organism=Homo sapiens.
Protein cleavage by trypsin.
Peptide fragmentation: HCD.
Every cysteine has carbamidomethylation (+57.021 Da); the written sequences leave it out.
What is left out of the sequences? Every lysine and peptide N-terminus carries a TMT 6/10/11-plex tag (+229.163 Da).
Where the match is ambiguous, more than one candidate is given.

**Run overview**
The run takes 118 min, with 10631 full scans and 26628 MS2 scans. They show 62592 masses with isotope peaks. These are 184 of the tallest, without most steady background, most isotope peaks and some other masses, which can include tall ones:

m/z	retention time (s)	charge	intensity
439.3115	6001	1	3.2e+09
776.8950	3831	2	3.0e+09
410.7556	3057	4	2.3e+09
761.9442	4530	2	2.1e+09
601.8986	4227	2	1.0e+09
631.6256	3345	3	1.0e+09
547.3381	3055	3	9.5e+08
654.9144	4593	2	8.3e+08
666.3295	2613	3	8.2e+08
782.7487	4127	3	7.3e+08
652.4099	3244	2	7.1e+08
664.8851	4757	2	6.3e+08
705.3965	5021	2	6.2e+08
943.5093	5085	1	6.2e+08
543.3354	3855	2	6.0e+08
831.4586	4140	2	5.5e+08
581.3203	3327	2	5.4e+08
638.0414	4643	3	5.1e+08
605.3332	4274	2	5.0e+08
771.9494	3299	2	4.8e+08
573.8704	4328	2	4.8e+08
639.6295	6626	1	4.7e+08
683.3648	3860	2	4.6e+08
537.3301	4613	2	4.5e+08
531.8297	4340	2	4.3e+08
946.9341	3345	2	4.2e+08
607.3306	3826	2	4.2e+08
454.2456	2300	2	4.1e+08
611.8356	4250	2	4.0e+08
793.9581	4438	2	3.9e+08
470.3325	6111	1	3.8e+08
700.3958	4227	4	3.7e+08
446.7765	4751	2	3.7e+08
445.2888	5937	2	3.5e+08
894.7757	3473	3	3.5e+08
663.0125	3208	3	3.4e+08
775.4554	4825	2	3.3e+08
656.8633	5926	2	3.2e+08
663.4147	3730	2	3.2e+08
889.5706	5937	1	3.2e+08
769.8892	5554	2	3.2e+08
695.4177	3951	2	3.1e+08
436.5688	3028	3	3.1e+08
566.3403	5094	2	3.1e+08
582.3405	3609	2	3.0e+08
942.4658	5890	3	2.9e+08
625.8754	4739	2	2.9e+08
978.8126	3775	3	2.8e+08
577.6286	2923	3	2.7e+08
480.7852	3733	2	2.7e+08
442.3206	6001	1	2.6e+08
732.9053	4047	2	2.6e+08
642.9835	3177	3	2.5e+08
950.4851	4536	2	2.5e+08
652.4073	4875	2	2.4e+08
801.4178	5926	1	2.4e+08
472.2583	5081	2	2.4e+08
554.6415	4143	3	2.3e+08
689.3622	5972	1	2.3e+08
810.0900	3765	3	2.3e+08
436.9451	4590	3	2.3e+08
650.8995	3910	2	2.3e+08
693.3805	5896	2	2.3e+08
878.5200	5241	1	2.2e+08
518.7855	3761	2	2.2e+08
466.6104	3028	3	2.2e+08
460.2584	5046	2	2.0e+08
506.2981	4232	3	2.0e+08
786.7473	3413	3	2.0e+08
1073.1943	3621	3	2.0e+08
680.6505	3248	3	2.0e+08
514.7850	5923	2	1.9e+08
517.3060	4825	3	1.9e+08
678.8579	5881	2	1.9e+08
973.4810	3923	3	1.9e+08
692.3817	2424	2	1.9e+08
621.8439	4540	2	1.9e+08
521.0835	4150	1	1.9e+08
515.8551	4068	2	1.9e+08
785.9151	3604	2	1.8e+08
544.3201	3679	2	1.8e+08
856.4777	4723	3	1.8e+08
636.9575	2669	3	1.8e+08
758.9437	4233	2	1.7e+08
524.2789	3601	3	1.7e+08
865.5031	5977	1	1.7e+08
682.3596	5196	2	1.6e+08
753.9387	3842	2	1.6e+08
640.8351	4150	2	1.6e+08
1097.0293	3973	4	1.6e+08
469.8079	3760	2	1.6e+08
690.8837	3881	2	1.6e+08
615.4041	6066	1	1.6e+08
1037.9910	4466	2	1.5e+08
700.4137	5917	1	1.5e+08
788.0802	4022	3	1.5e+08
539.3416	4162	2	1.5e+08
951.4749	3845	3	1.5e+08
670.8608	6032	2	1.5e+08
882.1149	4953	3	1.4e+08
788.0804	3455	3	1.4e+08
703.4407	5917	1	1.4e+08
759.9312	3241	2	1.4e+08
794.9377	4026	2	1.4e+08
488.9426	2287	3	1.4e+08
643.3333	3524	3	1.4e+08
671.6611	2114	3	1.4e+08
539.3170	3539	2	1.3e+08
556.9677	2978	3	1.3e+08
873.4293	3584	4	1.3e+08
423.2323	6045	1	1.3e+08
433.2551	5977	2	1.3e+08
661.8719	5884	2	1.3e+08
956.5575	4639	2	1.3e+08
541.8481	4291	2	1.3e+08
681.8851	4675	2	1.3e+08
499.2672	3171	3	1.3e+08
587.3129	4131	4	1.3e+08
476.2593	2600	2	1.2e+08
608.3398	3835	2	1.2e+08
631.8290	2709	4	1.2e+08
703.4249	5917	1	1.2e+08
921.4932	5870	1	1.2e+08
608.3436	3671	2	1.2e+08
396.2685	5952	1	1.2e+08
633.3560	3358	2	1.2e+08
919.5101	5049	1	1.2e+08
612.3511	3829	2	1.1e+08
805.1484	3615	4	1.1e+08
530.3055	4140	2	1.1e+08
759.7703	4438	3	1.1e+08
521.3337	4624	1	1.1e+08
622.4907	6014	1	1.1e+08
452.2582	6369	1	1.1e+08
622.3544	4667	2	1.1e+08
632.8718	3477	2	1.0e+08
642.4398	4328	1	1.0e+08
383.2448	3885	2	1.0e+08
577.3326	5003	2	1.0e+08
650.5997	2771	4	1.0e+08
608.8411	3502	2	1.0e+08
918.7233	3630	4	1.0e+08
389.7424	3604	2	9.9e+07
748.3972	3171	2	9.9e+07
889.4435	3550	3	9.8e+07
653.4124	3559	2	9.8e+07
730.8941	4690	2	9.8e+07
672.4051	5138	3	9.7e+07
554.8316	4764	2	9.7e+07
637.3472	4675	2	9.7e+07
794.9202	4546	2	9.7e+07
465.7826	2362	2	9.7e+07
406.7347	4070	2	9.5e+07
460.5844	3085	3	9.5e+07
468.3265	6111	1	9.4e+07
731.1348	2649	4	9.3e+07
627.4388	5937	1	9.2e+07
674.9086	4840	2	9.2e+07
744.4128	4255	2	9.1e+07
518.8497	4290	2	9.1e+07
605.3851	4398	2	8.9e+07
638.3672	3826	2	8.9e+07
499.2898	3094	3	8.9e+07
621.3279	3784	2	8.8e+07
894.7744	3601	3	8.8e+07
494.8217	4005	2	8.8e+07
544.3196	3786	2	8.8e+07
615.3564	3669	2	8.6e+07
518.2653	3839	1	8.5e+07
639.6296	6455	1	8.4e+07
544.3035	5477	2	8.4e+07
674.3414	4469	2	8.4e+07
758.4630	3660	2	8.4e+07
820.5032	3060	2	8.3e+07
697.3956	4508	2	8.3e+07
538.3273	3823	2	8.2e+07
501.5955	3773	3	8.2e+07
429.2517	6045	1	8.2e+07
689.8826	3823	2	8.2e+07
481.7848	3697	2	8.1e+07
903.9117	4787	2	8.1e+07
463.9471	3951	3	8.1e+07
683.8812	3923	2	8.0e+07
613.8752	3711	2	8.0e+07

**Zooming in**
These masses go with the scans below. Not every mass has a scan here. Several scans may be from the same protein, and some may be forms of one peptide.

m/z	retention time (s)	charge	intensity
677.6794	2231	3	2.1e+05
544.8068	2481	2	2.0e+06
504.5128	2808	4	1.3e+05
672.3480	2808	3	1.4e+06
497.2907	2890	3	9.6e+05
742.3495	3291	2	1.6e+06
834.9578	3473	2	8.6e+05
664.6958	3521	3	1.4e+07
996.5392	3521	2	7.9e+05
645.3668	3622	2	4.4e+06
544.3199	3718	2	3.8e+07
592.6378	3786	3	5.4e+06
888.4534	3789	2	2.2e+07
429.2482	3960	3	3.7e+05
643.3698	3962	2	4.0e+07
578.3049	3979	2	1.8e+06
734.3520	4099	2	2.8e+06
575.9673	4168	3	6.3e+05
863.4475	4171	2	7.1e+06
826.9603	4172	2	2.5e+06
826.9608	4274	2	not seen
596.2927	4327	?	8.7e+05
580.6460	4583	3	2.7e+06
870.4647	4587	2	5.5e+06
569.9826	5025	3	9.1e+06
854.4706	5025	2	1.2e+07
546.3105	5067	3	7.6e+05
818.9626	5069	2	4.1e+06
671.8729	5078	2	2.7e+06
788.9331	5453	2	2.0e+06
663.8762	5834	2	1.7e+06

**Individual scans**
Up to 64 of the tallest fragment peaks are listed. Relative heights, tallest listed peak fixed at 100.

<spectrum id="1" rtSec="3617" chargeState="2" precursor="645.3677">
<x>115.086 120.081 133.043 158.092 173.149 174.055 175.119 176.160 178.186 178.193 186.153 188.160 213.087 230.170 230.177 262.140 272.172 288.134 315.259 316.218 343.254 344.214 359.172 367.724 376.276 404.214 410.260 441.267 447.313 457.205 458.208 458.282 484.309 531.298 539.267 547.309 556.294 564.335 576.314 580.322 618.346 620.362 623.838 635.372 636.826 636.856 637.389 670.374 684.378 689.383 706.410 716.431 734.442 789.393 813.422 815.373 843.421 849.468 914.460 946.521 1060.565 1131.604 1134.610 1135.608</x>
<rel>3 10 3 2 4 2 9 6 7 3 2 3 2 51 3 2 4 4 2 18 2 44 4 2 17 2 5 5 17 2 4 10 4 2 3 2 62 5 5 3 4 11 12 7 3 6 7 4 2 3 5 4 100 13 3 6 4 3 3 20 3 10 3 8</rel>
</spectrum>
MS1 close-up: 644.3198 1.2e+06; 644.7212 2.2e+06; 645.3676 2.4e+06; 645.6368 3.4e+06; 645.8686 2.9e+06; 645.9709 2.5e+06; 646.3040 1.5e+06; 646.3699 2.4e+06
Assignments: int. PD = 213.087, intact tag = 230.170, int. PW(+3.99) = 288.134, a1 = 316.218, b1 = 344.214, int. PW(+3.99)A = 359.172, y4++ = 367.724, y1 = 376.276, b2 = 441.267, y2 = 447.313, b3-NH3 = 539.267, b3 = 556.294, y3-NH3 = 620.362, prec-NH3++ = 636.856, y3 = 637.389, y4-H2O = 716.431, y4 = 734.442, b5 = 843.421, y5 = 849.468, b6 = 914.460, y6 = 946.521
Top hit: NPDPW(+3.99)AK
Probability: 0.90

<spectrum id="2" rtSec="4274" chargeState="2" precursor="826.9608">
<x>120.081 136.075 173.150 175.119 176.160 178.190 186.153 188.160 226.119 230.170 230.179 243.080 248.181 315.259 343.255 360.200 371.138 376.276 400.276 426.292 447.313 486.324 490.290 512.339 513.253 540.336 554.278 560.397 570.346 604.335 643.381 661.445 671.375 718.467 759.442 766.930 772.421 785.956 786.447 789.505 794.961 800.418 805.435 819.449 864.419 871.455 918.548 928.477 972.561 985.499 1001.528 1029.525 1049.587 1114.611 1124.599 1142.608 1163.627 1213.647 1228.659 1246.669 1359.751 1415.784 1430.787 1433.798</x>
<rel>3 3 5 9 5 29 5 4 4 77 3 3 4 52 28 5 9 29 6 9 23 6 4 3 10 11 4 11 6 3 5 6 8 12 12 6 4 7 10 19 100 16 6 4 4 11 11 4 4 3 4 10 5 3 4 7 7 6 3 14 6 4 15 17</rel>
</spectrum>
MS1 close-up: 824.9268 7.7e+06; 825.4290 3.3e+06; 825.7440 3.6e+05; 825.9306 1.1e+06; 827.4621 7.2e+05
Assignments: intact tag = 230.170, a1 = 315.259, b1 = 343.255, y1 = 376.276, b2-CH4SO = 426.292, y2 = 447.313, b2 = 490.290, b3-CH4SO = 540.336, y3 = 560.397, b3 = 604.335, y4 = 661.445, b4-CH4SO = 671.375, y5 = 718.467, y6 = 789.505, prec-CH4SO++ = 794.961, b5-CH4SO = 800.418, b5 = 864.419, b6-CH4SO = 871.455, y7 = 918.548, b7-CH4SO = 928.477, b8-CH4SO = 1029.525, y8 = 1049.587, b9-CH4SO = 1142.608, y9 = 1163.627, b10-CH4SO = 1213.647, y10-CH4SO = 1246.669
Top hit: IM(+15.99)NMEAGTLAK
Probability: 0.99

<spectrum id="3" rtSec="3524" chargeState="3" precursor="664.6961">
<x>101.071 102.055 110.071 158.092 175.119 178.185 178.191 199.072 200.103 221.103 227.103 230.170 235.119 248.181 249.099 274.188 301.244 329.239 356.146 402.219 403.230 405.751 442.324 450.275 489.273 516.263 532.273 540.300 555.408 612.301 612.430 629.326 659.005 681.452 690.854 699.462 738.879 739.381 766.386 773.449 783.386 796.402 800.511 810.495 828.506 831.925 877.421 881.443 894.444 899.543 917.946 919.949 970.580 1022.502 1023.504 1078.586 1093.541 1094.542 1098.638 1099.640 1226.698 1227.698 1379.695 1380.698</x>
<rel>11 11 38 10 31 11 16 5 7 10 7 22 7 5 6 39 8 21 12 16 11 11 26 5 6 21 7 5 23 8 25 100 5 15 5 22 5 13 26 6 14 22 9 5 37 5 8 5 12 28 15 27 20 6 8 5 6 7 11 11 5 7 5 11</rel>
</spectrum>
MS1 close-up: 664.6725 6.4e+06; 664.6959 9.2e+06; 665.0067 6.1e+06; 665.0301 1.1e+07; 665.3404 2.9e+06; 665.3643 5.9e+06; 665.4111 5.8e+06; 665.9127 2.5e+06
Assignments: imm Q = 101.071, imm E = 102.055, imm H = 110.071, y1-NH3 = 158.092, y1 = 175.119, int. AQ = 200.103, int. PE = 227.103, intact tag = 230.170, int. HP = 235.119, y2 = 274.188, a1 = 301.244, b1 = 329.239, int. PEE = 356.146, y3 = 403.230, b2 = 442.324, y4 = 532.273, b3 = 555.408, y5-NH3 = 612.301, b4 = 612.430, y5 = 629.326, b5-H2O = 681.452, b5 = 699.462, y6 = 766.386, a6 = 800.511, b6-H2O = 810.495, b6 = 828.506, y7-NH3 = 877.421, y7 = 894.444, b7 = 899.543, b8 = 970.580, y8 = 1022.502, y9 = 1093.541, y9 isotope = 1094.542, b9 = 1098.638, b9 isotope = 1099.640, b10 = 1226.698, b10 isotope = 1227.698
Top hit: VILGSEAAQQHPEEVR
Probability: 0.99

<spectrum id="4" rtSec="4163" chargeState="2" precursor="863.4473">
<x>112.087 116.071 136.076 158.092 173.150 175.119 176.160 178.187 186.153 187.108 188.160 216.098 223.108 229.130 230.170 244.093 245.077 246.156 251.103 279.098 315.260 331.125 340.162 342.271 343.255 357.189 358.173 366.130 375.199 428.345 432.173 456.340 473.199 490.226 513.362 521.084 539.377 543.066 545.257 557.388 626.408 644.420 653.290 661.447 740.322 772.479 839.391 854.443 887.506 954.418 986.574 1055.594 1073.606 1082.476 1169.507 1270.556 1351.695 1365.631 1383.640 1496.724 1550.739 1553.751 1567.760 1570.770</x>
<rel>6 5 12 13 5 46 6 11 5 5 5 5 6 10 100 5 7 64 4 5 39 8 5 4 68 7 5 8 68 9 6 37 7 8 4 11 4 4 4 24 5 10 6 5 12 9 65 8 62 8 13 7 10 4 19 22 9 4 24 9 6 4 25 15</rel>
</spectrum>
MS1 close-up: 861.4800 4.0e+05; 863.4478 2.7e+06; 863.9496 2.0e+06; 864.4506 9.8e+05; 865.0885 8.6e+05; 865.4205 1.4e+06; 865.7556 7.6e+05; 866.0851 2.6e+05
Assignments: imm R-NH3 = 112.087, imm Y = 136.076, y1-NH3 = 158.092, y1 = 175.119, int. VS = 187.108, int. SQ = 216.098, int. SY-CO = 223.108, y2-NH3 = 229.130, intact tag = 230.170, int. QD = 244.093, int. DE = 245.077, y2 = 246.156, int. SY = 251.103, int. YD = 279.098, a1 = 315.260, int. SQD = 331.125, b1 = 343.255, y3-H2O = 357.189, y3-NH3 = 358.173, int. SYD = 366.130, y3 = 375.199, a2 = 428.345, int. TSQD = 432.173, b2 = 456.340, y4-NH3 = 473.199, y4 = 490.226, b3-H2O = 539.377, b3 = 557.388, b4-H2O = 626.408, b4 = 644.420, y5 = 653.290, y6 = 740.322, b5 = 772.479, y7 = 839.391, prec-H2O++ = 854.443, b6 = 887.506, y8 = 954.418, b7 = 986.574, b8-H2O = 1055.594, b8 = 1073.606, y9 = 1082.476, y10 = 1169.507, y11 = 1270.556, b10 = 1351.695, y12-H2O = 1365.631, y12 = 1383.640
Top hit: LLTSQDVSYDEAR
Probability: 0.99

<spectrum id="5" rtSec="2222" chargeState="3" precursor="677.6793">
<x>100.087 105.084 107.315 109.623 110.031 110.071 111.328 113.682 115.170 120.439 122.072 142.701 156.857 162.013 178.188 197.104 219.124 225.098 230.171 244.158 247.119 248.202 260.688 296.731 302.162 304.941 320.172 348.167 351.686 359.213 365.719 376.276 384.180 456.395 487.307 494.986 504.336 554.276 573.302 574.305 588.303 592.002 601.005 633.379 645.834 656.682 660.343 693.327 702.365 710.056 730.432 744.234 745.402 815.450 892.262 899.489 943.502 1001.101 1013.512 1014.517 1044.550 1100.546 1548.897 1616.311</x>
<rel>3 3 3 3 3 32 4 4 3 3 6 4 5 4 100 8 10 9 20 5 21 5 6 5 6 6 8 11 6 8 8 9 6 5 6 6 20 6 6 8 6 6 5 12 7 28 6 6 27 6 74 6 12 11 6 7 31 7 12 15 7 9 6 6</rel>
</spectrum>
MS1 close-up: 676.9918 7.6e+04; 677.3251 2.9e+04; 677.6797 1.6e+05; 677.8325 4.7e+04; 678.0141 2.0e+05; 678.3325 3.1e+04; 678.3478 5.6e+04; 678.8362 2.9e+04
Assignments: imm H = 110.071, intact tag = 230.171, y2-NH3++ = 244.158, b1 = 359.213, y4++ = 365.719, y1 = 376.276, y2-NH3 = 487.307, y2 = 504.336, b3 = 574.305, y3 = 633.379, b4 = 702.365, y4 = 730.432, b5 = 815.450, b7-CH4SO = 1013.512, b8-CH4SO = 1100.546
Top hit: ESQQLM(+15.99)DSHPEQK
Probability: 0.99

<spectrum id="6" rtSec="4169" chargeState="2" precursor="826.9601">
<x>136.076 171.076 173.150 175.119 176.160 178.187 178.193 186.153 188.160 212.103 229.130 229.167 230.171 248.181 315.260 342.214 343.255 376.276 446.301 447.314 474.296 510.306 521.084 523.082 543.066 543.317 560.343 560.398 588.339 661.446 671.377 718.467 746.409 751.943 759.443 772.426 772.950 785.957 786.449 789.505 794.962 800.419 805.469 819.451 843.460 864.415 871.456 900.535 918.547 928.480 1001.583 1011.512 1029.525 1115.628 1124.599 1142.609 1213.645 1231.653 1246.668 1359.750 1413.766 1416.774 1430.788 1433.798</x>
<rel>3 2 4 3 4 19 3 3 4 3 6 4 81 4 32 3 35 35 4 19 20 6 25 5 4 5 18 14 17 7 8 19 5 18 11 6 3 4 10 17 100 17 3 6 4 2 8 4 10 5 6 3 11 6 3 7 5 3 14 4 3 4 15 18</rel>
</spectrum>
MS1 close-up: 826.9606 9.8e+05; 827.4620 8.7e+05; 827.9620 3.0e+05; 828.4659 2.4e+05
Same precursor as scan 2, but 2 min earlier. A modification may sit on another residue here, which would move the fragments between the two sites. The peaks in common include that scan's b5, y1, y2, y3, y4, y5, y6 and y7.
Assignments: intact tag = 230.171, a1 = 315.260, b1 = 343.255, y1 = 376.276, a2 = 446.301, y2 = 447.314, b2 = 474.296, a3 = 560.343, y3 = 560.398, b3 = 588.339, y4 = 661.446, b4-CH4SO = 671.377, y5 = 718.467, y6 = 789.505, prec-CH4SO++ = 794.962, b5-CH4SO = 800.419, b5 = 864.415, b6-CH4SO = 871.456, y7-H2O = 900.535, y7 = 918.547, b7-CH4SO = 928.480, y8-CH4SO = 1001.583, b8-CH4SO = 1029.525, y9-CH4SO = 1115.628, b9-CH4SO = 1142.609, b10-CH4SO = 1213.645, y10-CH4SO = 1246.668
Top hit: IMNM(+15.99)EAGTLAK
Probability: 0.99

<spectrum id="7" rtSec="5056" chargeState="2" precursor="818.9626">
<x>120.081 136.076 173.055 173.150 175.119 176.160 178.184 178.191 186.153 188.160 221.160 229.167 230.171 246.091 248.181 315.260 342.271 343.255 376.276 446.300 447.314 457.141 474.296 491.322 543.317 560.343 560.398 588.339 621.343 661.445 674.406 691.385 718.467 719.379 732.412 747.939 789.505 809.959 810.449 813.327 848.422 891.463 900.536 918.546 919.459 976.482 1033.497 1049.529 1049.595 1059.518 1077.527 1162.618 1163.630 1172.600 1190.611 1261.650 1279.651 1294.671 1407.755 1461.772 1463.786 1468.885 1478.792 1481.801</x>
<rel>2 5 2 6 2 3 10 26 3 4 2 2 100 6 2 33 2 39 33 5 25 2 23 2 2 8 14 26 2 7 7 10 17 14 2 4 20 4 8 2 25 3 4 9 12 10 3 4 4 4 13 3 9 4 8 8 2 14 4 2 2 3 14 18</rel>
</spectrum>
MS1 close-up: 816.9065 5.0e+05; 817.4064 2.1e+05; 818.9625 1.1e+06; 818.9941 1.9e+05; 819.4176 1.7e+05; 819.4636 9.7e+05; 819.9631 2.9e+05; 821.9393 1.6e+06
Compared with scan 6, the neutral mass is about 16.00 Da lighter. The peaks in common include scan 6's b3, y1, y2, y3, y4, y5, y6 and y7. Shifted by that mass: scan 6's b5 to 848.422.
Assignments: intact tag = 230.171, int. MN = 246.091, a1 = 315.260, b1 = 343.255, y1 = 376.276, a2 = 446.300, y2 = 447.314, b2 = 474.296, a3 = 560.343, y3 = 560.398, b3 = 588.339, y4 = 661.445, a4 = 691.385, y5 = 718.467, b4 = 719.379, y6 = 789.505, prec-H2O++ = 809.959, prec-NH3++ = 810.449, b5 = 848.422, a6 = 891.463, y7-H2O = 900.536, y7 = 918.546, b6 = 919.459, b7 = 976.482, a8 = 1049.529, y8 = 1049.595, b8-H2O = 1059.518, b8 = 1077.527, a9 = 1162.618, y9 = 1163.630, b9-H2O = 1172.600, b9 = 1190.611, b10 = 1261.650, y10 = 1294.671
Top hit: IMNMEAGTLAK
Probability: 0.99

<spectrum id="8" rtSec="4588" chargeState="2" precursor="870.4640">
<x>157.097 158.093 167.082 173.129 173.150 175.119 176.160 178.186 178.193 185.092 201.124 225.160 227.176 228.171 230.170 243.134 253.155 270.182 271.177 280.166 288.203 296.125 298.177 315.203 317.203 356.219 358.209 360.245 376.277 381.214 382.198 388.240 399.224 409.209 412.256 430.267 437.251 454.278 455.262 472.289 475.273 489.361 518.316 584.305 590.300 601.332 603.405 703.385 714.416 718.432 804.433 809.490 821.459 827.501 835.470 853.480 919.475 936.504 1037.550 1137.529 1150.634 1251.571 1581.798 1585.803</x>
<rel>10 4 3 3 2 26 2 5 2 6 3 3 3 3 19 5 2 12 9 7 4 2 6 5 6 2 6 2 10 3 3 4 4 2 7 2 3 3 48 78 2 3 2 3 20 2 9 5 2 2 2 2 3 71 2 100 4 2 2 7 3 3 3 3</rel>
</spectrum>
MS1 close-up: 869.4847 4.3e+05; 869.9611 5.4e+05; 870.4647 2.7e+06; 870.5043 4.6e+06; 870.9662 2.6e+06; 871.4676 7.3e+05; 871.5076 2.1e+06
Assignments: intact tag = 230.170, b1 = 317.203, a2 = 360.245, y1 = 376.277, b2 = 388.240, b3 = 475.273, y2 = 489.361, b4 = 590.300, y3 = 603.405, b5 = 703.385, y4 = 718.432, b6 = 804.433, y5-NH3 = 919.475, y5 = 936.504, y6 = 1037.550, b8 = 1137.529, y7 = 1150.634, b9 = 1251.571
Top hit: SASDLTW(+31.99)DNLK
Probability: 0.40
Alternative assignments: something unlisted - 0.60

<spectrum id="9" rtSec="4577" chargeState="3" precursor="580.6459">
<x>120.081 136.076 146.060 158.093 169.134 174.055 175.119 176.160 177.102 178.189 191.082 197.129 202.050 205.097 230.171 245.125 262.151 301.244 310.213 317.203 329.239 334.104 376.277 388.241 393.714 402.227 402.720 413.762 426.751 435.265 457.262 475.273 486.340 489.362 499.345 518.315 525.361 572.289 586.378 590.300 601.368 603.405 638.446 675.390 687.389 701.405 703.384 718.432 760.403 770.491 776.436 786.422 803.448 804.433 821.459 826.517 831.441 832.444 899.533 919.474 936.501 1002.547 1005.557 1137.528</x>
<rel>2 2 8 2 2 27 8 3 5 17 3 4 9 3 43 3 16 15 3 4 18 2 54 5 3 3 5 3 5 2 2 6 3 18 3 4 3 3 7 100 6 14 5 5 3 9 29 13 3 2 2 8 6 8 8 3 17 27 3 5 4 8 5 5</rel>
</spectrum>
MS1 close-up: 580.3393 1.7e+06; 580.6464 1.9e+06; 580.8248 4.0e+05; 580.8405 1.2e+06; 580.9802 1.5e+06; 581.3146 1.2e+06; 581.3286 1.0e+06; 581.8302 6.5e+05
Assignments: intact tag = 230.171, b1 = 317.203, int. W(+31.99)D = 334.104, y1 = 376.277, b2 = 388.241, b3-H2O = 457.262, b3 = 475.273, y2 = 489.362, b4-H2O = 572.289, y3-NH3 = 586.378, b4 = 590.300, y3 = 603.405, a5 = 675.390, y4-NH3 = 701.405, b5 = 703.384, y4 = 718.432, a6 = 776.436, b6-H2O = 786.422, b6 = 804.433, y5-NH3 = 919.474, y5 = 936.501, b8 = 1137.528
Top hit: SASDLTW(+31.99)DNLK
Probability: 0.90

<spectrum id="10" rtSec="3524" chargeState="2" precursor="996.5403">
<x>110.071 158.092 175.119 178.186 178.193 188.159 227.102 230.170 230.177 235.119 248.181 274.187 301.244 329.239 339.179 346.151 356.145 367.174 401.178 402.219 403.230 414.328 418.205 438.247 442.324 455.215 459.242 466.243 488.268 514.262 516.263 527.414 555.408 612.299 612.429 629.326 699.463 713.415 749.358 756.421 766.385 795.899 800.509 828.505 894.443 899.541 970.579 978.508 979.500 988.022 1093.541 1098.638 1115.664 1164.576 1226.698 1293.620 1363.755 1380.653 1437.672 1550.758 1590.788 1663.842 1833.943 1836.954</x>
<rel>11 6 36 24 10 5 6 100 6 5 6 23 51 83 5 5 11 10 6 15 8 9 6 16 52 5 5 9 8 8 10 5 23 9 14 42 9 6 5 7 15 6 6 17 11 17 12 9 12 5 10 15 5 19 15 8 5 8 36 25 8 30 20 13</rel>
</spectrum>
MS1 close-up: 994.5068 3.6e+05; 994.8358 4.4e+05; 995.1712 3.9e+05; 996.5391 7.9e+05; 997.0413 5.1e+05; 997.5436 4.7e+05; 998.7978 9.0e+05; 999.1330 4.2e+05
Same neutral mass as scan 3, in a different charge state and at about the same time. The peaks in common include scan 3's b10, y1, y2, y3, y5, y6, y7 and y9.
Assignments: imm H = 110.071, y1-NH3 = 158.092, y1 = 175.119, int. PE = 227.102, intact tag = 230.170, int. HP = 235.119, y2 = 274.187, a1 = 301.244, b1 = 329.239, int. PEE = 356.145, y3 = 403.230, a2 = 414.328, b2 = 442.324, int. PEEV = 455.215, y4-H2O = 514.262, a3 = 527.414, b3 = 555.408, y5-NH3 = 612.299, b4 = 612.429, y5 = 629.326, b5 = 699.463, y6-NH3 = 749.358, y6 = 766.385, a6 = 800.509, b6 = 828.505, y7 = 894.443, b7 = 899.541, b8 = 970.579, prec-NH3++ = 988.022, y9 = 1093.541, b9 = 1098.638, y10 = 1164.576, b10 = 1226.698, y11 = 1293.620, b11 = 1363.755, y12 = 1380.653, y13 = 1437.672, y14 = 1550.758, y15 = 1663.842
Top hit: VILGSEAAQQHPEEVR
Probability: 0.99

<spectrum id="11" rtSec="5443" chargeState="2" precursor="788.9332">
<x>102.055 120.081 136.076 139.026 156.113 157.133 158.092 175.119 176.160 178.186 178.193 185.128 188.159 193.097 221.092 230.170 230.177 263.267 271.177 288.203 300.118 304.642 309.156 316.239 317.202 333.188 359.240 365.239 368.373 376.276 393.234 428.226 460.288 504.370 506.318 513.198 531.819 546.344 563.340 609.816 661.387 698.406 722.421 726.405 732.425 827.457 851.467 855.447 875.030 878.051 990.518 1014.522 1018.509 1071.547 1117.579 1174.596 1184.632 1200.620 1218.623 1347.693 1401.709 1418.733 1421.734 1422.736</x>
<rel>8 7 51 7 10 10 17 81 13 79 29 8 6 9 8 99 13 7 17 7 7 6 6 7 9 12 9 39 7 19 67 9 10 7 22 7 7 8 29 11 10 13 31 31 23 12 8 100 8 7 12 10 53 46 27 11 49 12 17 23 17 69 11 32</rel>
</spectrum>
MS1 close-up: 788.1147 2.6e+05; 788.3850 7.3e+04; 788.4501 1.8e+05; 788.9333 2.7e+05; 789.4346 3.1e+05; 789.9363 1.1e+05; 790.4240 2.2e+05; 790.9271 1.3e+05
Assignments: imm E = 102.055, imm Y = 136.076, int. AI-CO = 157.133, y1-NH3 = 158.092, y1 = 175.119, int. AI = 185.128, int. GY-CO = 193.097, int. GY = 221.092, intact tag = 230.170, y2-NH3 = 271.177, y2 = 288.203, y3 = 359.240, a1 = 365.239, b1 = 393.234, y4 = 460.288, b2 = 506.318, int. GYEY = 513.198, b3 = 563.340, a4 = 698.406, y6 = 722.421, b4 = 726.405, y7 = 851.467, b5 = 855.447, a6 = 990.518, y8 = 1014.522, b6 = 1018.509, y9 = 1071.547, b7 = 1117.579, y10 = 1184.632, b8-H2O = 1200.620, b8 = 1218.623
Top hit: YLGYEYVTAIR
Probability: 0.99

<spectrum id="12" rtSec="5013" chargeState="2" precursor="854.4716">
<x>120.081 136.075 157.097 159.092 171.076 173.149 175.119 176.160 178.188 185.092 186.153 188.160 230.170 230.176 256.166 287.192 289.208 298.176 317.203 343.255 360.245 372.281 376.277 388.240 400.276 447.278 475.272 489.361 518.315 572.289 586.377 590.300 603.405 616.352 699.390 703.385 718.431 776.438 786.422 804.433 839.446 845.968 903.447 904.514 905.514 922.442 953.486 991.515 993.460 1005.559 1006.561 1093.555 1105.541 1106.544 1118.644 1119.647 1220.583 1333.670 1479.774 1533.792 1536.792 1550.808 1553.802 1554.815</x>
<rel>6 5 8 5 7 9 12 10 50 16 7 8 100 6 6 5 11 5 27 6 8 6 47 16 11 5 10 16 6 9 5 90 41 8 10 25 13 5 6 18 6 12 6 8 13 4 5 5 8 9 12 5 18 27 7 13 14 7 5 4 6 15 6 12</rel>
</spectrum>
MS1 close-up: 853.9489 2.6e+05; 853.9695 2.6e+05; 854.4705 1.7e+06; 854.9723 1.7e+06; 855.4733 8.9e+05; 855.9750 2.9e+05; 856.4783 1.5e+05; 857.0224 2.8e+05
Relative to scan 9, the neutral mass is about 31.99 Da lighter. The peaks in common include scan 9's b3, b4, b5, b6, y1, y2, y3 and y4. Shifted by that mass: scan 9's b8 to 1105.541, y5 to 904.514.
Assignments: imm W = 159.092, intact tag = 230.170, a1 = 289.208, b1 = 317.203, a2 = 360.245, y1 = 376.277, b2 = 388.240, a3 = 447.278, b3 = 475.272, y2 = 489.361, b4-H2O = 572.289, y3-NH3 = 586.377, b4 = 590.300, y3 = 603.405, b5 = 703.385, y4 = 718.431, a6 = 776.438, b6-H2O = 786.422, b6 = 804.433, y5 = 904.514, y6 = 1005.559, b8 = 1105.541, y7 = 1118.644
Top hit: SASDLTWDNLK
Probability: 0.99

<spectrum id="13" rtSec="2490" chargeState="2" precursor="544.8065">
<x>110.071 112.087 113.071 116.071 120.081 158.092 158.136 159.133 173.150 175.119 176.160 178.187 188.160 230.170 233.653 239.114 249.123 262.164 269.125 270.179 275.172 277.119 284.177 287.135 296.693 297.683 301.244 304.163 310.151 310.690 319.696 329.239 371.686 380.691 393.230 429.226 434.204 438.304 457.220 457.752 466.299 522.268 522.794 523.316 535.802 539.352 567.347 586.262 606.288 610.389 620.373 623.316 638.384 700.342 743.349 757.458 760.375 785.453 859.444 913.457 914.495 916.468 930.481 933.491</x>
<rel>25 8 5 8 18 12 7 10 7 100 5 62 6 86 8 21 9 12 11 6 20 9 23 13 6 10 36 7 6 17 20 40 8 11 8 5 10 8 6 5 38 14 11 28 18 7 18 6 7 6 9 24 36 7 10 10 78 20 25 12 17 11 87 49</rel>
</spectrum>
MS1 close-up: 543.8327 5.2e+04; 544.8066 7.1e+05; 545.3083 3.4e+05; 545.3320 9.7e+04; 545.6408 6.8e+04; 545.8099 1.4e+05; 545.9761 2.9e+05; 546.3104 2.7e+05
Assignments: imm H = 110.071, imm R-NH3 = 112.087, imm F = 120.081, y1-NH3 = 158.092, y1 = 175.119, intact tag = 230.170, int. HT = 239.114, int. FE-CO = 249.123, int. FE = 277.119, y2-NH3 = 287.135, a1 = 301.244, y2 = 304.163, int. HTA = 310.151, b4-H2O++ = 310.690, b4++ = 319.696, b1 = 329.239, y6-H2O++ = 371.686, y6++ = 380.691, b5++ = 393.230, y3-NH3 = 434.204, a2 = 438.304, int. HTAF = 457.220, b6++ = 457.752, b2 = 466.299, y4 = 522.268, prec-H2O++ = 535.802, a3 = 539.352, b3 = 567.347, y5-NH3 = 606.288, a4 = 610.389, b4-H2O = 620.373, y5 = 623.316, b4 = 638.384, y6-NH3 = 743.349, a5 = 757.458, y6 = 760.375, b5 = 785.453, b6 = 914.495
Top hit: VHTAFER
Probability: 0.98

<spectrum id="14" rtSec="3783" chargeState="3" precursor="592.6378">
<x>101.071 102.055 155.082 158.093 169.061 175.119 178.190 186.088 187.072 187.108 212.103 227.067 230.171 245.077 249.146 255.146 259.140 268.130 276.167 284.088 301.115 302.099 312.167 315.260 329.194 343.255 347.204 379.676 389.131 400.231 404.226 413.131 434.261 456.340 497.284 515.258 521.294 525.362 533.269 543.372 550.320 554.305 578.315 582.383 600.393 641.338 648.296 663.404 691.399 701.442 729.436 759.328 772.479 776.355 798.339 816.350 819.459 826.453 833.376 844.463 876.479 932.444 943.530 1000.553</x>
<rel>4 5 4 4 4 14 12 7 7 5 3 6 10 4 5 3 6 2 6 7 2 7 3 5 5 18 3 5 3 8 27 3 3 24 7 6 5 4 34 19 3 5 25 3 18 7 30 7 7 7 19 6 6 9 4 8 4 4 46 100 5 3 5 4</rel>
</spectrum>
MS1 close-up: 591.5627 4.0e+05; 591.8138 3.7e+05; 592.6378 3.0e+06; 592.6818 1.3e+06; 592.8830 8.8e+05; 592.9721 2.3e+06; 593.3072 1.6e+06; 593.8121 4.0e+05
Assignments: imm Q = 101.071, imm E = 102.055, y1-NH3 = 158.093, int. GE-H2O = 169.061, y1 = 175.119, int. GQ = 186.088, int. GE = 187.072, int. ED-H2O = 227.067, intact tag = 230.171, int. ED = 245.077, y2-NH3 = 259.140, y2 = 276.167, int. GED-H2O = 284.088, int. GQD = 301.115, int. GED = 302.099, a1 = 315.260, y3-H2O = 329.194, b1 = 343.255, y3 = 347.204, y7-H2O++ = 379.676, int. SGED = 389.131, y4 = 404.226, b2 = 456.340, y5-H2O = 515.258, b3-H2O = 525.362, y5 = 533.269, b3 = 543.372, b4-H2O = 582.383, b4 = 600.393, y6 = 648.296, a5 = 701.442, b5 = 729.436, y7-NH3 = 759.328, y7 = 776.355, y8-NH3 = 816.350, b6-H2O = 826.453, y8 = 833.376, b6 = 844.463, y9 = 932.444, b7 = 943.530, b8 = 1000.553
Top hit: LLSGEDVGQDEGATR
Probability: 0.99

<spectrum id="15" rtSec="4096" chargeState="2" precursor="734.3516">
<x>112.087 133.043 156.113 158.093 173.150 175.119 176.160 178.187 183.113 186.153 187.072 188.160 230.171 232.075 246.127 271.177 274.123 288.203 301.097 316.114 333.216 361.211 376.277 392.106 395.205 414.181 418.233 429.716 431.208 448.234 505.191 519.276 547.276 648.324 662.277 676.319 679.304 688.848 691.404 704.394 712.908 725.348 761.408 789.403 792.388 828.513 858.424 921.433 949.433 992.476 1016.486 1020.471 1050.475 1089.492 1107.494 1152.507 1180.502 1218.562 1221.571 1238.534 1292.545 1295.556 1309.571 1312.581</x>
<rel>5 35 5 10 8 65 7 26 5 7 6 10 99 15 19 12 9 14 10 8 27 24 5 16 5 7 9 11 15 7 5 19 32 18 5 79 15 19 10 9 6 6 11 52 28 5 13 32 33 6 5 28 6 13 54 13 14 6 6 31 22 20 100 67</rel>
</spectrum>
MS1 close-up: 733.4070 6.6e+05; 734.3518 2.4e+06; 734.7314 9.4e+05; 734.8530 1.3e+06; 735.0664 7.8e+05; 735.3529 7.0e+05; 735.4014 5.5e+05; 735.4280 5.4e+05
Assignments: imm R-NH3 = 112.087, imm C(cam) = 133.043, y1-NH3 = 158.093, y1 = 175.119, int. GE = 187.072, intact tag = 230.171, int. CA = 232.075, int. IC-CO = 246.127, y2-NH3 = 271.177, int. IC = 274.123, y2 = 288.203, int. GEE = 316.114, a1 = 333.216, b1 = 361.211, int. CAC = 392.106, b2 = 418.233, y3-NH3 = 431.208, y3 = 448.234, int. ICAC = 505.191, y4 = 519.276, b3 = 547.276, a4 = 648.324, y5-NH3 = 662.277, b4 = 676.319, y5 = 679.304, prec-H2O++ = 725.348, a5 = 761.408, b5 = 789.403, y6 = 792.388, y7 = 921.433, b6 = 949.433, a7 = 992.476, b7 = 1020.471, y8 = 1050.475, y9-H2O = 1089.492, y9 = 1107.494, a8 = 1152.507, b8 = 1180.502
Top hit: MGEEICACIR
Probability: 0.99

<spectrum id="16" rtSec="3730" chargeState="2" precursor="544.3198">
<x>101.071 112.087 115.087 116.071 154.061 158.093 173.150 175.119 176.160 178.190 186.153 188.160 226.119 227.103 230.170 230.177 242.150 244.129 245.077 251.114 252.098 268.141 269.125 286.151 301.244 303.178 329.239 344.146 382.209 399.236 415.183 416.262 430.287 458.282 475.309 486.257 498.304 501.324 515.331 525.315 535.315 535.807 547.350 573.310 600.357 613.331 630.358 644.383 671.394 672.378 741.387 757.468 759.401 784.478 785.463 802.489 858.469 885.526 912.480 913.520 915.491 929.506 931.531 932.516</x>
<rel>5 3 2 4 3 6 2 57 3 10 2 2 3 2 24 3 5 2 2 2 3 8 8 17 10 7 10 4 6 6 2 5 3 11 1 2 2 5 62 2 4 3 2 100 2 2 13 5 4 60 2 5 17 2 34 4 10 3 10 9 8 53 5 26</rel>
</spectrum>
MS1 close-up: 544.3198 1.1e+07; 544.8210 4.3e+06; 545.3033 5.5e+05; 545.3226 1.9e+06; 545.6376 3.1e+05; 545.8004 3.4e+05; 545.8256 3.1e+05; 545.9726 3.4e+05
Assignments: imm Q = 101.071, imm R-NH3 = 112.087, y1-NH3 = 158.093, y1 = 175.119, intact tag = 230.170, int. LQ = 242.150, int. ED = 245.077, y2-NH3 = 286.151, a1 = 301.244, y2 = 303.178, b1 = 329.239, int. EDV = 344.146, y3-NH3 = 399.236, y3 = 416.262, a2 = 430.287, b2 = 458.282, y4-NH3 = 498.304, y4 = 515.331, prec-H2O++ = 535.315, prec-NH3++ = 535.807, b3 = 573.310, y5-NH3 = 613.331, y5 = 630.358, a4 = 644.383, b4 = 672.378, y6-H2O = 741.387, a5 = 757.468, y6 = 759.401, b5 = 785.463, a6 = 885.526, b6 = 913.520
Top hit: VEDVLQR
Probability: 0.99

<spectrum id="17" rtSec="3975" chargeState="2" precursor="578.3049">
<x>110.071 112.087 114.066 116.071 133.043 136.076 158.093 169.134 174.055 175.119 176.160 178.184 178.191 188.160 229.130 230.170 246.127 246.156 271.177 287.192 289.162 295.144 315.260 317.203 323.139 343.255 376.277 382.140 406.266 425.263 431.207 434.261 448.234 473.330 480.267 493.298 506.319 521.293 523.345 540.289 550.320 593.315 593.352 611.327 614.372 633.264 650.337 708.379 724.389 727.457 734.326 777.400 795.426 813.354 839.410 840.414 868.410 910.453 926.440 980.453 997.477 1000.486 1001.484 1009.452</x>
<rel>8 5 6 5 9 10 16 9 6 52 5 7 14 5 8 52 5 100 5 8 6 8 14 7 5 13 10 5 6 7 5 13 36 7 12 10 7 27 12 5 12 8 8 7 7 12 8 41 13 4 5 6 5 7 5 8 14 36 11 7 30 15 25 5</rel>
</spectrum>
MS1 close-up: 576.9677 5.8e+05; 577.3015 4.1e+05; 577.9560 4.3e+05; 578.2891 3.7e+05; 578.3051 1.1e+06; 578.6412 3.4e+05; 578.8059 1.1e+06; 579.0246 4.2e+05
Assignments: imm R-NH3 = 112.087, imm C(cam) = 133.043, imm Y = 136.076, y1-NH3 = 158.093, y1 = 175.119, intact tag = 230.170, y2-NH3 = 271.177, b1 = 317.203, y3-NH3 = 431.207, y3 = 448.234, b2 = 480.267, b3 = 593.352, b4 = 708.379, y6 = 839.410, a5 = 840.414, b5 = 868.410
Top hit: SYLDCIR
Probability: 0.98

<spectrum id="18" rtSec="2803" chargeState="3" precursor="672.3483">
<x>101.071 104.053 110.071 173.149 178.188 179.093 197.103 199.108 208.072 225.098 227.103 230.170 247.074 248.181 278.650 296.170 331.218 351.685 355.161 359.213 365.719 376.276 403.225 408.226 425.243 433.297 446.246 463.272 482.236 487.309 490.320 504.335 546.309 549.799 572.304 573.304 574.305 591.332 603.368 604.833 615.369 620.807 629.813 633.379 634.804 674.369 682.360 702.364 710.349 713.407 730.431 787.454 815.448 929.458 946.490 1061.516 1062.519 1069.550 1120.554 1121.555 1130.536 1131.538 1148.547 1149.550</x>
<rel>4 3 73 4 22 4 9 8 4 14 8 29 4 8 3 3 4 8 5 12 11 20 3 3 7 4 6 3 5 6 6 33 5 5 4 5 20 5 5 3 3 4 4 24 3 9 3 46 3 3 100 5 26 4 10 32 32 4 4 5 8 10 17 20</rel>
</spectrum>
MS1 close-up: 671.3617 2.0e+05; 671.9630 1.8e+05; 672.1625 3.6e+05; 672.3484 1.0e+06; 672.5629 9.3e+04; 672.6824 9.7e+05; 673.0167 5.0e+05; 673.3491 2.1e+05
Relative to scan 5, the neutral mass is about 15.99 Da lighter. The peaks in common include that scan's b3, b4, b5, y1, y2, y3, y4 and y4++.
Assignments: imm Q = 101.071, imm M = 104.053, imm H = 110.071, int. SH-CO = 197.103, int. PE-CO = 199.108, int. SH = 225.098, int. PE = 227.103, intact tag = 230.170, int. MD = 247.074, a1 = 331.218, int. PEQ = 355.161, b1 = 359.213, y4++ = 365.719, y1 = 376.276, y5-H2O++ = 425.243, b2 = 446.246, y2-NH3 = 487.309, y2 = 504.335, a3 = 546.309, b3 = 574.305, y3-H2O = 615.369, y3 = 633.379, a4 = 674.369, b4 = 702.364, y4-NH3 = 713.407, y4 = 730.431, a5 = 787.454, b5 = 815.448, b6-NH3 = 929.458, b6 = 946.490, b7 = 1061.516, b7 isotope = 1062.519, y7 = 1069.550, a8 = 1120.554, b8-H2O = 1130.536, b8-H2O isotope = 1131.538, b8 = 1148.547, b8 isotope = 1149.550
Top hit: ESQQLMDSHPEQK
Probability: 0.99

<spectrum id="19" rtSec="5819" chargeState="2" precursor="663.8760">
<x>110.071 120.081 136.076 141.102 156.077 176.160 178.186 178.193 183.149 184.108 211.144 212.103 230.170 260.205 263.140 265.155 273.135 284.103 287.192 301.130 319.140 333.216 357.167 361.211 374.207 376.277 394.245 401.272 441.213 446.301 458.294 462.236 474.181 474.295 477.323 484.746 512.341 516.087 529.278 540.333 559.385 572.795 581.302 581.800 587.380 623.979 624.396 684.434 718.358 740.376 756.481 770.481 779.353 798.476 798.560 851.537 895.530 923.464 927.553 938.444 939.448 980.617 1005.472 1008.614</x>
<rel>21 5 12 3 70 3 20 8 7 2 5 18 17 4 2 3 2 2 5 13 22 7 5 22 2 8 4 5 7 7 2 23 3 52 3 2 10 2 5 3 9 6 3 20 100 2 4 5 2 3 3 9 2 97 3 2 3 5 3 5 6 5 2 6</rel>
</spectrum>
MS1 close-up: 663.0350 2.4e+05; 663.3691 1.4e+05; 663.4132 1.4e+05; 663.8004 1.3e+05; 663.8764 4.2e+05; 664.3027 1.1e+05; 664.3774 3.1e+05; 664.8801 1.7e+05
Assignments: imm H = 110.071, imm Y = 136.076, y1 = 156.077, int. LP-CO = 183.149, int. PN-CO = 184.108, int. LP = 211.144, int. PN = 212.103, intact tag = 230.170, y2-H2O = 301.130, y2 = 319.140, a1 = 333.216, b1 = 361.211, int. PLY = 374.207, a2 = 446.301, b2 = 474.295, y4 = 529.278, a3 = 559.385, b3 = 587.380, b4 = 684.434, y6 = 740.376, a5 = 770.481, b5 = 798.476, b6 = 895.530, a7 = 980.617, b7 = 1008.614
Top hit: MILPNPLYH
Probability: 0.99

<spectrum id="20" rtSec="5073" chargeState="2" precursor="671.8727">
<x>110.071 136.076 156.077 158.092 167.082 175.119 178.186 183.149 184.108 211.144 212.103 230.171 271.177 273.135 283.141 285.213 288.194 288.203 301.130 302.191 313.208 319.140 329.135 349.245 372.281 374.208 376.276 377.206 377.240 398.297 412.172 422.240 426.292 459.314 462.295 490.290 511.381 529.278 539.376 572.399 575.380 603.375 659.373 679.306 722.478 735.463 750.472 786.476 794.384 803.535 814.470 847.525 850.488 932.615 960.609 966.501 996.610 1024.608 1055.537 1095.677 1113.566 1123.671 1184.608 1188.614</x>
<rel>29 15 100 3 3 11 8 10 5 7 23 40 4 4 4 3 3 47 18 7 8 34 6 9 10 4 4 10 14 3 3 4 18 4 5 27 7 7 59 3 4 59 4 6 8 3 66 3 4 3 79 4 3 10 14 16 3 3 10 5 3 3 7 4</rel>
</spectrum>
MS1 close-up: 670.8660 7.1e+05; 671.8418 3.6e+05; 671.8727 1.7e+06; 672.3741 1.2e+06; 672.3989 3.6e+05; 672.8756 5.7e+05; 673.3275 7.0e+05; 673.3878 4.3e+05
Compared with scan 19, this peptide measures about 15.99 Da heavier. The peaks in common include that scan's y1, y2 and y4. Shifted by that mass: scan 19's b1 to 377.206, b2 to 490.290, b3 to 603.375, b5 to 814.470, b7 to 1024.608.
Assignments: imm H = 110.071, imm Y = 136.076, y1 = 156.077, int. LP-CO = 183.149, int. PN-CO = 184.108, int. LP = 211.144, int. PN = 212.103, intact tag = 230.171, y2-H2O = 301.130, y2 = 319.140, int. PLY = 374.208, b1 = 377.206, int. LPNP = 422.240, b2-CH4SO = 426.292, a2 = 462.295, b2 = 490.290, y4 = 529.278, b3-CH4SO = 539.376, a3 = 575.380, b3 = 603.375, b5-CH4SO = 750.472, a5 = 786.476, b5 = 814.470, b6-CH4SO = 847.525, b7-CH4SO = 960.609, a7 = 996.610, b7 = 1024.608, b8-CH4SO = 1123.671
Top hit: M(+15.99)ILPNPLYH
Probability: 0.99

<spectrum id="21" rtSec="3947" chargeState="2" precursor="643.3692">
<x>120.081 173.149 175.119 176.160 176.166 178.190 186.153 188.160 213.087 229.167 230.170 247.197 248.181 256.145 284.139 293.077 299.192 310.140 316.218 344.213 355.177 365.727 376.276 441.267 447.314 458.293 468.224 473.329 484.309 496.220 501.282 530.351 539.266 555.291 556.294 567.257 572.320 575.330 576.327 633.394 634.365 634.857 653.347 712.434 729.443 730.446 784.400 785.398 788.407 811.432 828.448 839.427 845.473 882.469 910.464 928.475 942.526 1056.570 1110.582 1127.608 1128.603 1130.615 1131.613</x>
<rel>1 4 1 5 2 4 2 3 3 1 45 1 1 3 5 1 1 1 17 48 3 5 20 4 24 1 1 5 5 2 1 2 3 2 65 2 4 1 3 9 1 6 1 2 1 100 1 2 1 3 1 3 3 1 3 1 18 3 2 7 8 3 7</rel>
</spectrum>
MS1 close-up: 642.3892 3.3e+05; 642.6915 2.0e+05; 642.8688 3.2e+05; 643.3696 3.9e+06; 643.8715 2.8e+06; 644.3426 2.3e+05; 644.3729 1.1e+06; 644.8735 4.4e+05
Compared with scan 1, this peptide measures about 4.00 Da lighter. Recurring here: scan 1's b1, b2, b3, y1 and y2. Shifted by that mass, divided by the ion's charge: that scan's b5 to 839.427, b6 to 910.464, y3 to 633.394, y4 to 730.446, y4++ to 365.727.
Assignments: int. PD = 213.087, intact tag = 230.170, int. PW-CO = 256.145, int. PW = 284.139, int. PDP = 310.140, a1 = 316.218, b1 = 344.213, int. PWA = 355.177, y4++ = 365.727, y1 = 376.276, b2 = 441.267, y2 = 447.314, int. PDPW = 496.220, b3-NH3 = 539.266, b3 = 556.294, int. PDPWA = 567.257, y3 = 633.394, prec-H2O++ = 634.365, prec-NH3++ = 634.857, b4 = 653.347, y4-H2O = 712.434, y4 = 730.446, a5 = 811.432, y5-NH3 = 828.448, b5 = 839.427, y5 = 845.473, a6 = 882.469, b6 = 910.464, y6 = 942.526
Top hit: NPDPWAK
Probability: 0.99

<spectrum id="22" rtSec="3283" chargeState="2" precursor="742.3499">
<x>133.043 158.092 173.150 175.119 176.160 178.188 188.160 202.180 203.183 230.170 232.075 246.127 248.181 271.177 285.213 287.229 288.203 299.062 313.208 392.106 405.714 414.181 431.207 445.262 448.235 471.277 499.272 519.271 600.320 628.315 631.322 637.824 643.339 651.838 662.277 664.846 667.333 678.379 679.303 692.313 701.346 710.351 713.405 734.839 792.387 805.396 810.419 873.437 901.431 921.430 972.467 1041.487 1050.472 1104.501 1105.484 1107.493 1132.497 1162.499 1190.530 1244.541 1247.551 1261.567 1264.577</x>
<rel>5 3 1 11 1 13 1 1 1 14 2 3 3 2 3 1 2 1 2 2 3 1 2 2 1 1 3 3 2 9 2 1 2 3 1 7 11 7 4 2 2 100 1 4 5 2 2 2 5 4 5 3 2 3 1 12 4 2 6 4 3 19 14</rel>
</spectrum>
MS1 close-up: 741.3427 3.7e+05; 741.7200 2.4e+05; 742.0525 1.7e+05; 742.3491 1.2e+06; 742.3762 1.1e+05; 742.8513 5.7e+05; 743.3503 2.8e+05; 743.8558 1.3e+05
Relative to scan 15, the neutral mass is about 16.00 Da heavier. Recurring here: that scan's y2, y3, y4, y5, y6, y7, y8 and y9. Shifted by that mass: scan 15's b4 to 692.313, b5 to 805.396.
Assignments: imm C(cam) = 133.043, y1-NH3 = 158.092, y1 = 175.119, intact tag = 230.170, y2-NH3 = 271.177, y2 = 288.203, y3-NH3 = 431.207, y3 = 448.235, b3-CH4SO = 499.272, y4 = 519.271, b4-CH4SO = 628.315, y5-NH3 = 662.277, y5 = 679.303, b4 = 692.313, prec-CH4SO++ = 710.351, y6 = 792.387, b5 = 805.396, b6-CH4SO = 901.431, y7 = 921.430, b7-CH4SO = 972.467, y8 = 1050.472, y9 = 1107.493, b8-CH4SO = 1132.497
Top hit: M(+15.99)GEEICACIR
Probability: 0.99

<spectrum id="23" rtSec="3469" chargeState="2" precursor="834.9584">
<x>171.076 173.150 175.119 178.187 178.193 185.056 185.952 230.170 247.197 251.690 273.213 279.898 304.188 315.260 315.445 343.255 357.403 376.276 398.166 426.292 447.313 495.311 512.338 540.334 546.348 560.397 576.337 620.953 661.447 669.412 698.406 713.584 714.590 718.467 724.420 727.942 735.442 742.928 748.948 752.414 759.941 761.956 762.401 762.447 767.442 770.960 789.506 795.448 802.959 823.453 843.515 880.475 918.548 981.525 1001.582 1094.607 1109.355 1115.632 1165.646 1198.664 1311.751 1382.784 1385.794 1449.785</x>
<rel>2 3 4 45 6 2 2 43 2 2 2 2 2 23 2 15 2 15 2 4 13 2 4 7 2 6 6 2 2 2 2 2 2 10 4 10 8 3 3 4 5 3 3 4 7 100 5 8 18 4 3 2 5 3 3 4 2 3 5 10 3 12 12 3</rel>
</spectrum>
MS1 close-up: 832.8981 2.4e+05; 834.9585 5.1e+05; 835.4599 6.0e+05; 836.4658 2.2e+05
Against scan 2, this peptide measures about 16.00 Da heavier. The peaks in common include scan 2's b1, y1, y2, y3, y4, y5, y6 and y7.
Assignments: intact tag = 230.170, a1 = 315.260, b1 = 343.255, y1 = 376.276, b2-CH4SO = 426.292, y2 = 447.313, b3-CH4SO = 540.334, y3 = 560.397, a3 = 576.337, y4 = 661.447, y5 = 718.467, y6 = 789.506, prec-CH4SO++ = 802.959, y7 = 918.548, y8-CH4SO = 1001.582, y9-CH4SO = 1115.632
Top hit: IM(+15.99)NM(+15.99)EAGTLAK
Probability: 0.99

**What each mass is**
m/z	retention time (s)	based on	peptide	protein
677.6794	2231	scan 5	ESQQLM(+15.99)DSHPEQK	SPTB
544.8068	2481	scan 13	VHTAFER	SPTB
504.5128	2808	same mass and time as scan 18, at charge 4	ESQQLMDSHPEQK	SPTB
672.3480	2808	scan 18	ESQQLMDSHPEQK	SPTB
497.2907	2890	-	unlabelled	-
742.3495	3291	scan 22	M(+15.99)GEEICACIR	ACSF2
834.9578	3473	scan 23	IM(+15.99)NM(+15.99)EAGTLAK	ACSF2
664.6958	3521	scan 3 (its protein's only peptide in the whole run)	VILGSEAAQQHPEEVR	DPP3 (rests on one peptide)
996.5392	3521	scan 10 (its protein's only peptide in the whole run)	VILGSEAAQQHPEEVR	DPP3 (rests on one peptide)
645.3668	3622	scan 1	NPDPW(+3.99)AK	TF
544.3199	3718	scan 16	VEDVLQR	SPTB (or a close relative)
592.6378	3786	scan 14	LLSGEDVGQDEGATR	SPTB
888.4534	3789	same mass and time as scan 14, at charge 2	LLSGEDVGQDEGATR	SPTB
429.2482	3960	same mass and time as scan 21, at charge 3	NPDPWAK	TF
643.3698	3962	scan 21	NPDPWAK	TF
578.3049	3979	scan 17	SYLDCIR	TF
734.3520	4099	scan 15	MGEEICACIR	ACSF2
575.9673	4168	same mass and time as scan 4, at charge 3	LLTSQDVSYDEAR	SPTB
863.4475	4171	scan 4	LLTSQDVSYDEAR	SPTB
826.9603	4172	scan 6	IMNM(+15.99)EAGTLAK	ACSF2
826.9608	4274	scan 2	IM(+15.99)NMEAGTLAK	ACSF2
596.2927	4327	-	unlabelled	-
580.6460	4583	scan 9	SASDLTW(+31.99)DNLK	TF
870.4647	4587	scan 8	SASDLTW(+31.99)DNLK (only a guess)	TF, if the peptide is right
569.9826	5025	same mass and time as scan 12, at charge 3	SASDLTWDNLK	TF
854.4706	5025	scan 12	SASDLTWDNLK	TF
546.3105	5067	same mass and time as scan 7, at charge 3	IMNMEAGTLAK	ACSF2
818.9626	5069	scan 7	IMNMEAGTLAK	ACSF2
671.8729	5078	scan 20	M(+15.99)ILPNPLYH	ACSF2
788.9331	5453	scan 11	YLGYEYVTAIR	TF
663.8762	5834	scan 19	MILPNPLYH	ACSF2

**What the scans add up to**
- Scans 1, 9, 11, 12, 17 and 21: 4 peptides of Serotransferrin (TF, P02787). These scans cover residues 63-69, 333-343, 454-464 and 565-571 of its 698 residues. Scan 8 may belong here too.
- Scans 2, 6, 7, 15, 19, 20, 22 and 23: 3 peptides of Medium-chain acyl-CoA ligase ACSF2, mitochondrial (ACSF2, Q96CM8). These scans cover residues 303-311, 444-454 and 548-557 of its 615 residues.
- Scans 4, 5, 13, 14, 16 and 18: 5 peptides of Spectrin beta chain, erythrocytic (SPTB, P11277). These scans cover residues 765-779, 1017-1029, 1294-1306, 1534-1540 and 1837-1843 of its 2137 residues. 1 of the peptides could also come from a close relative.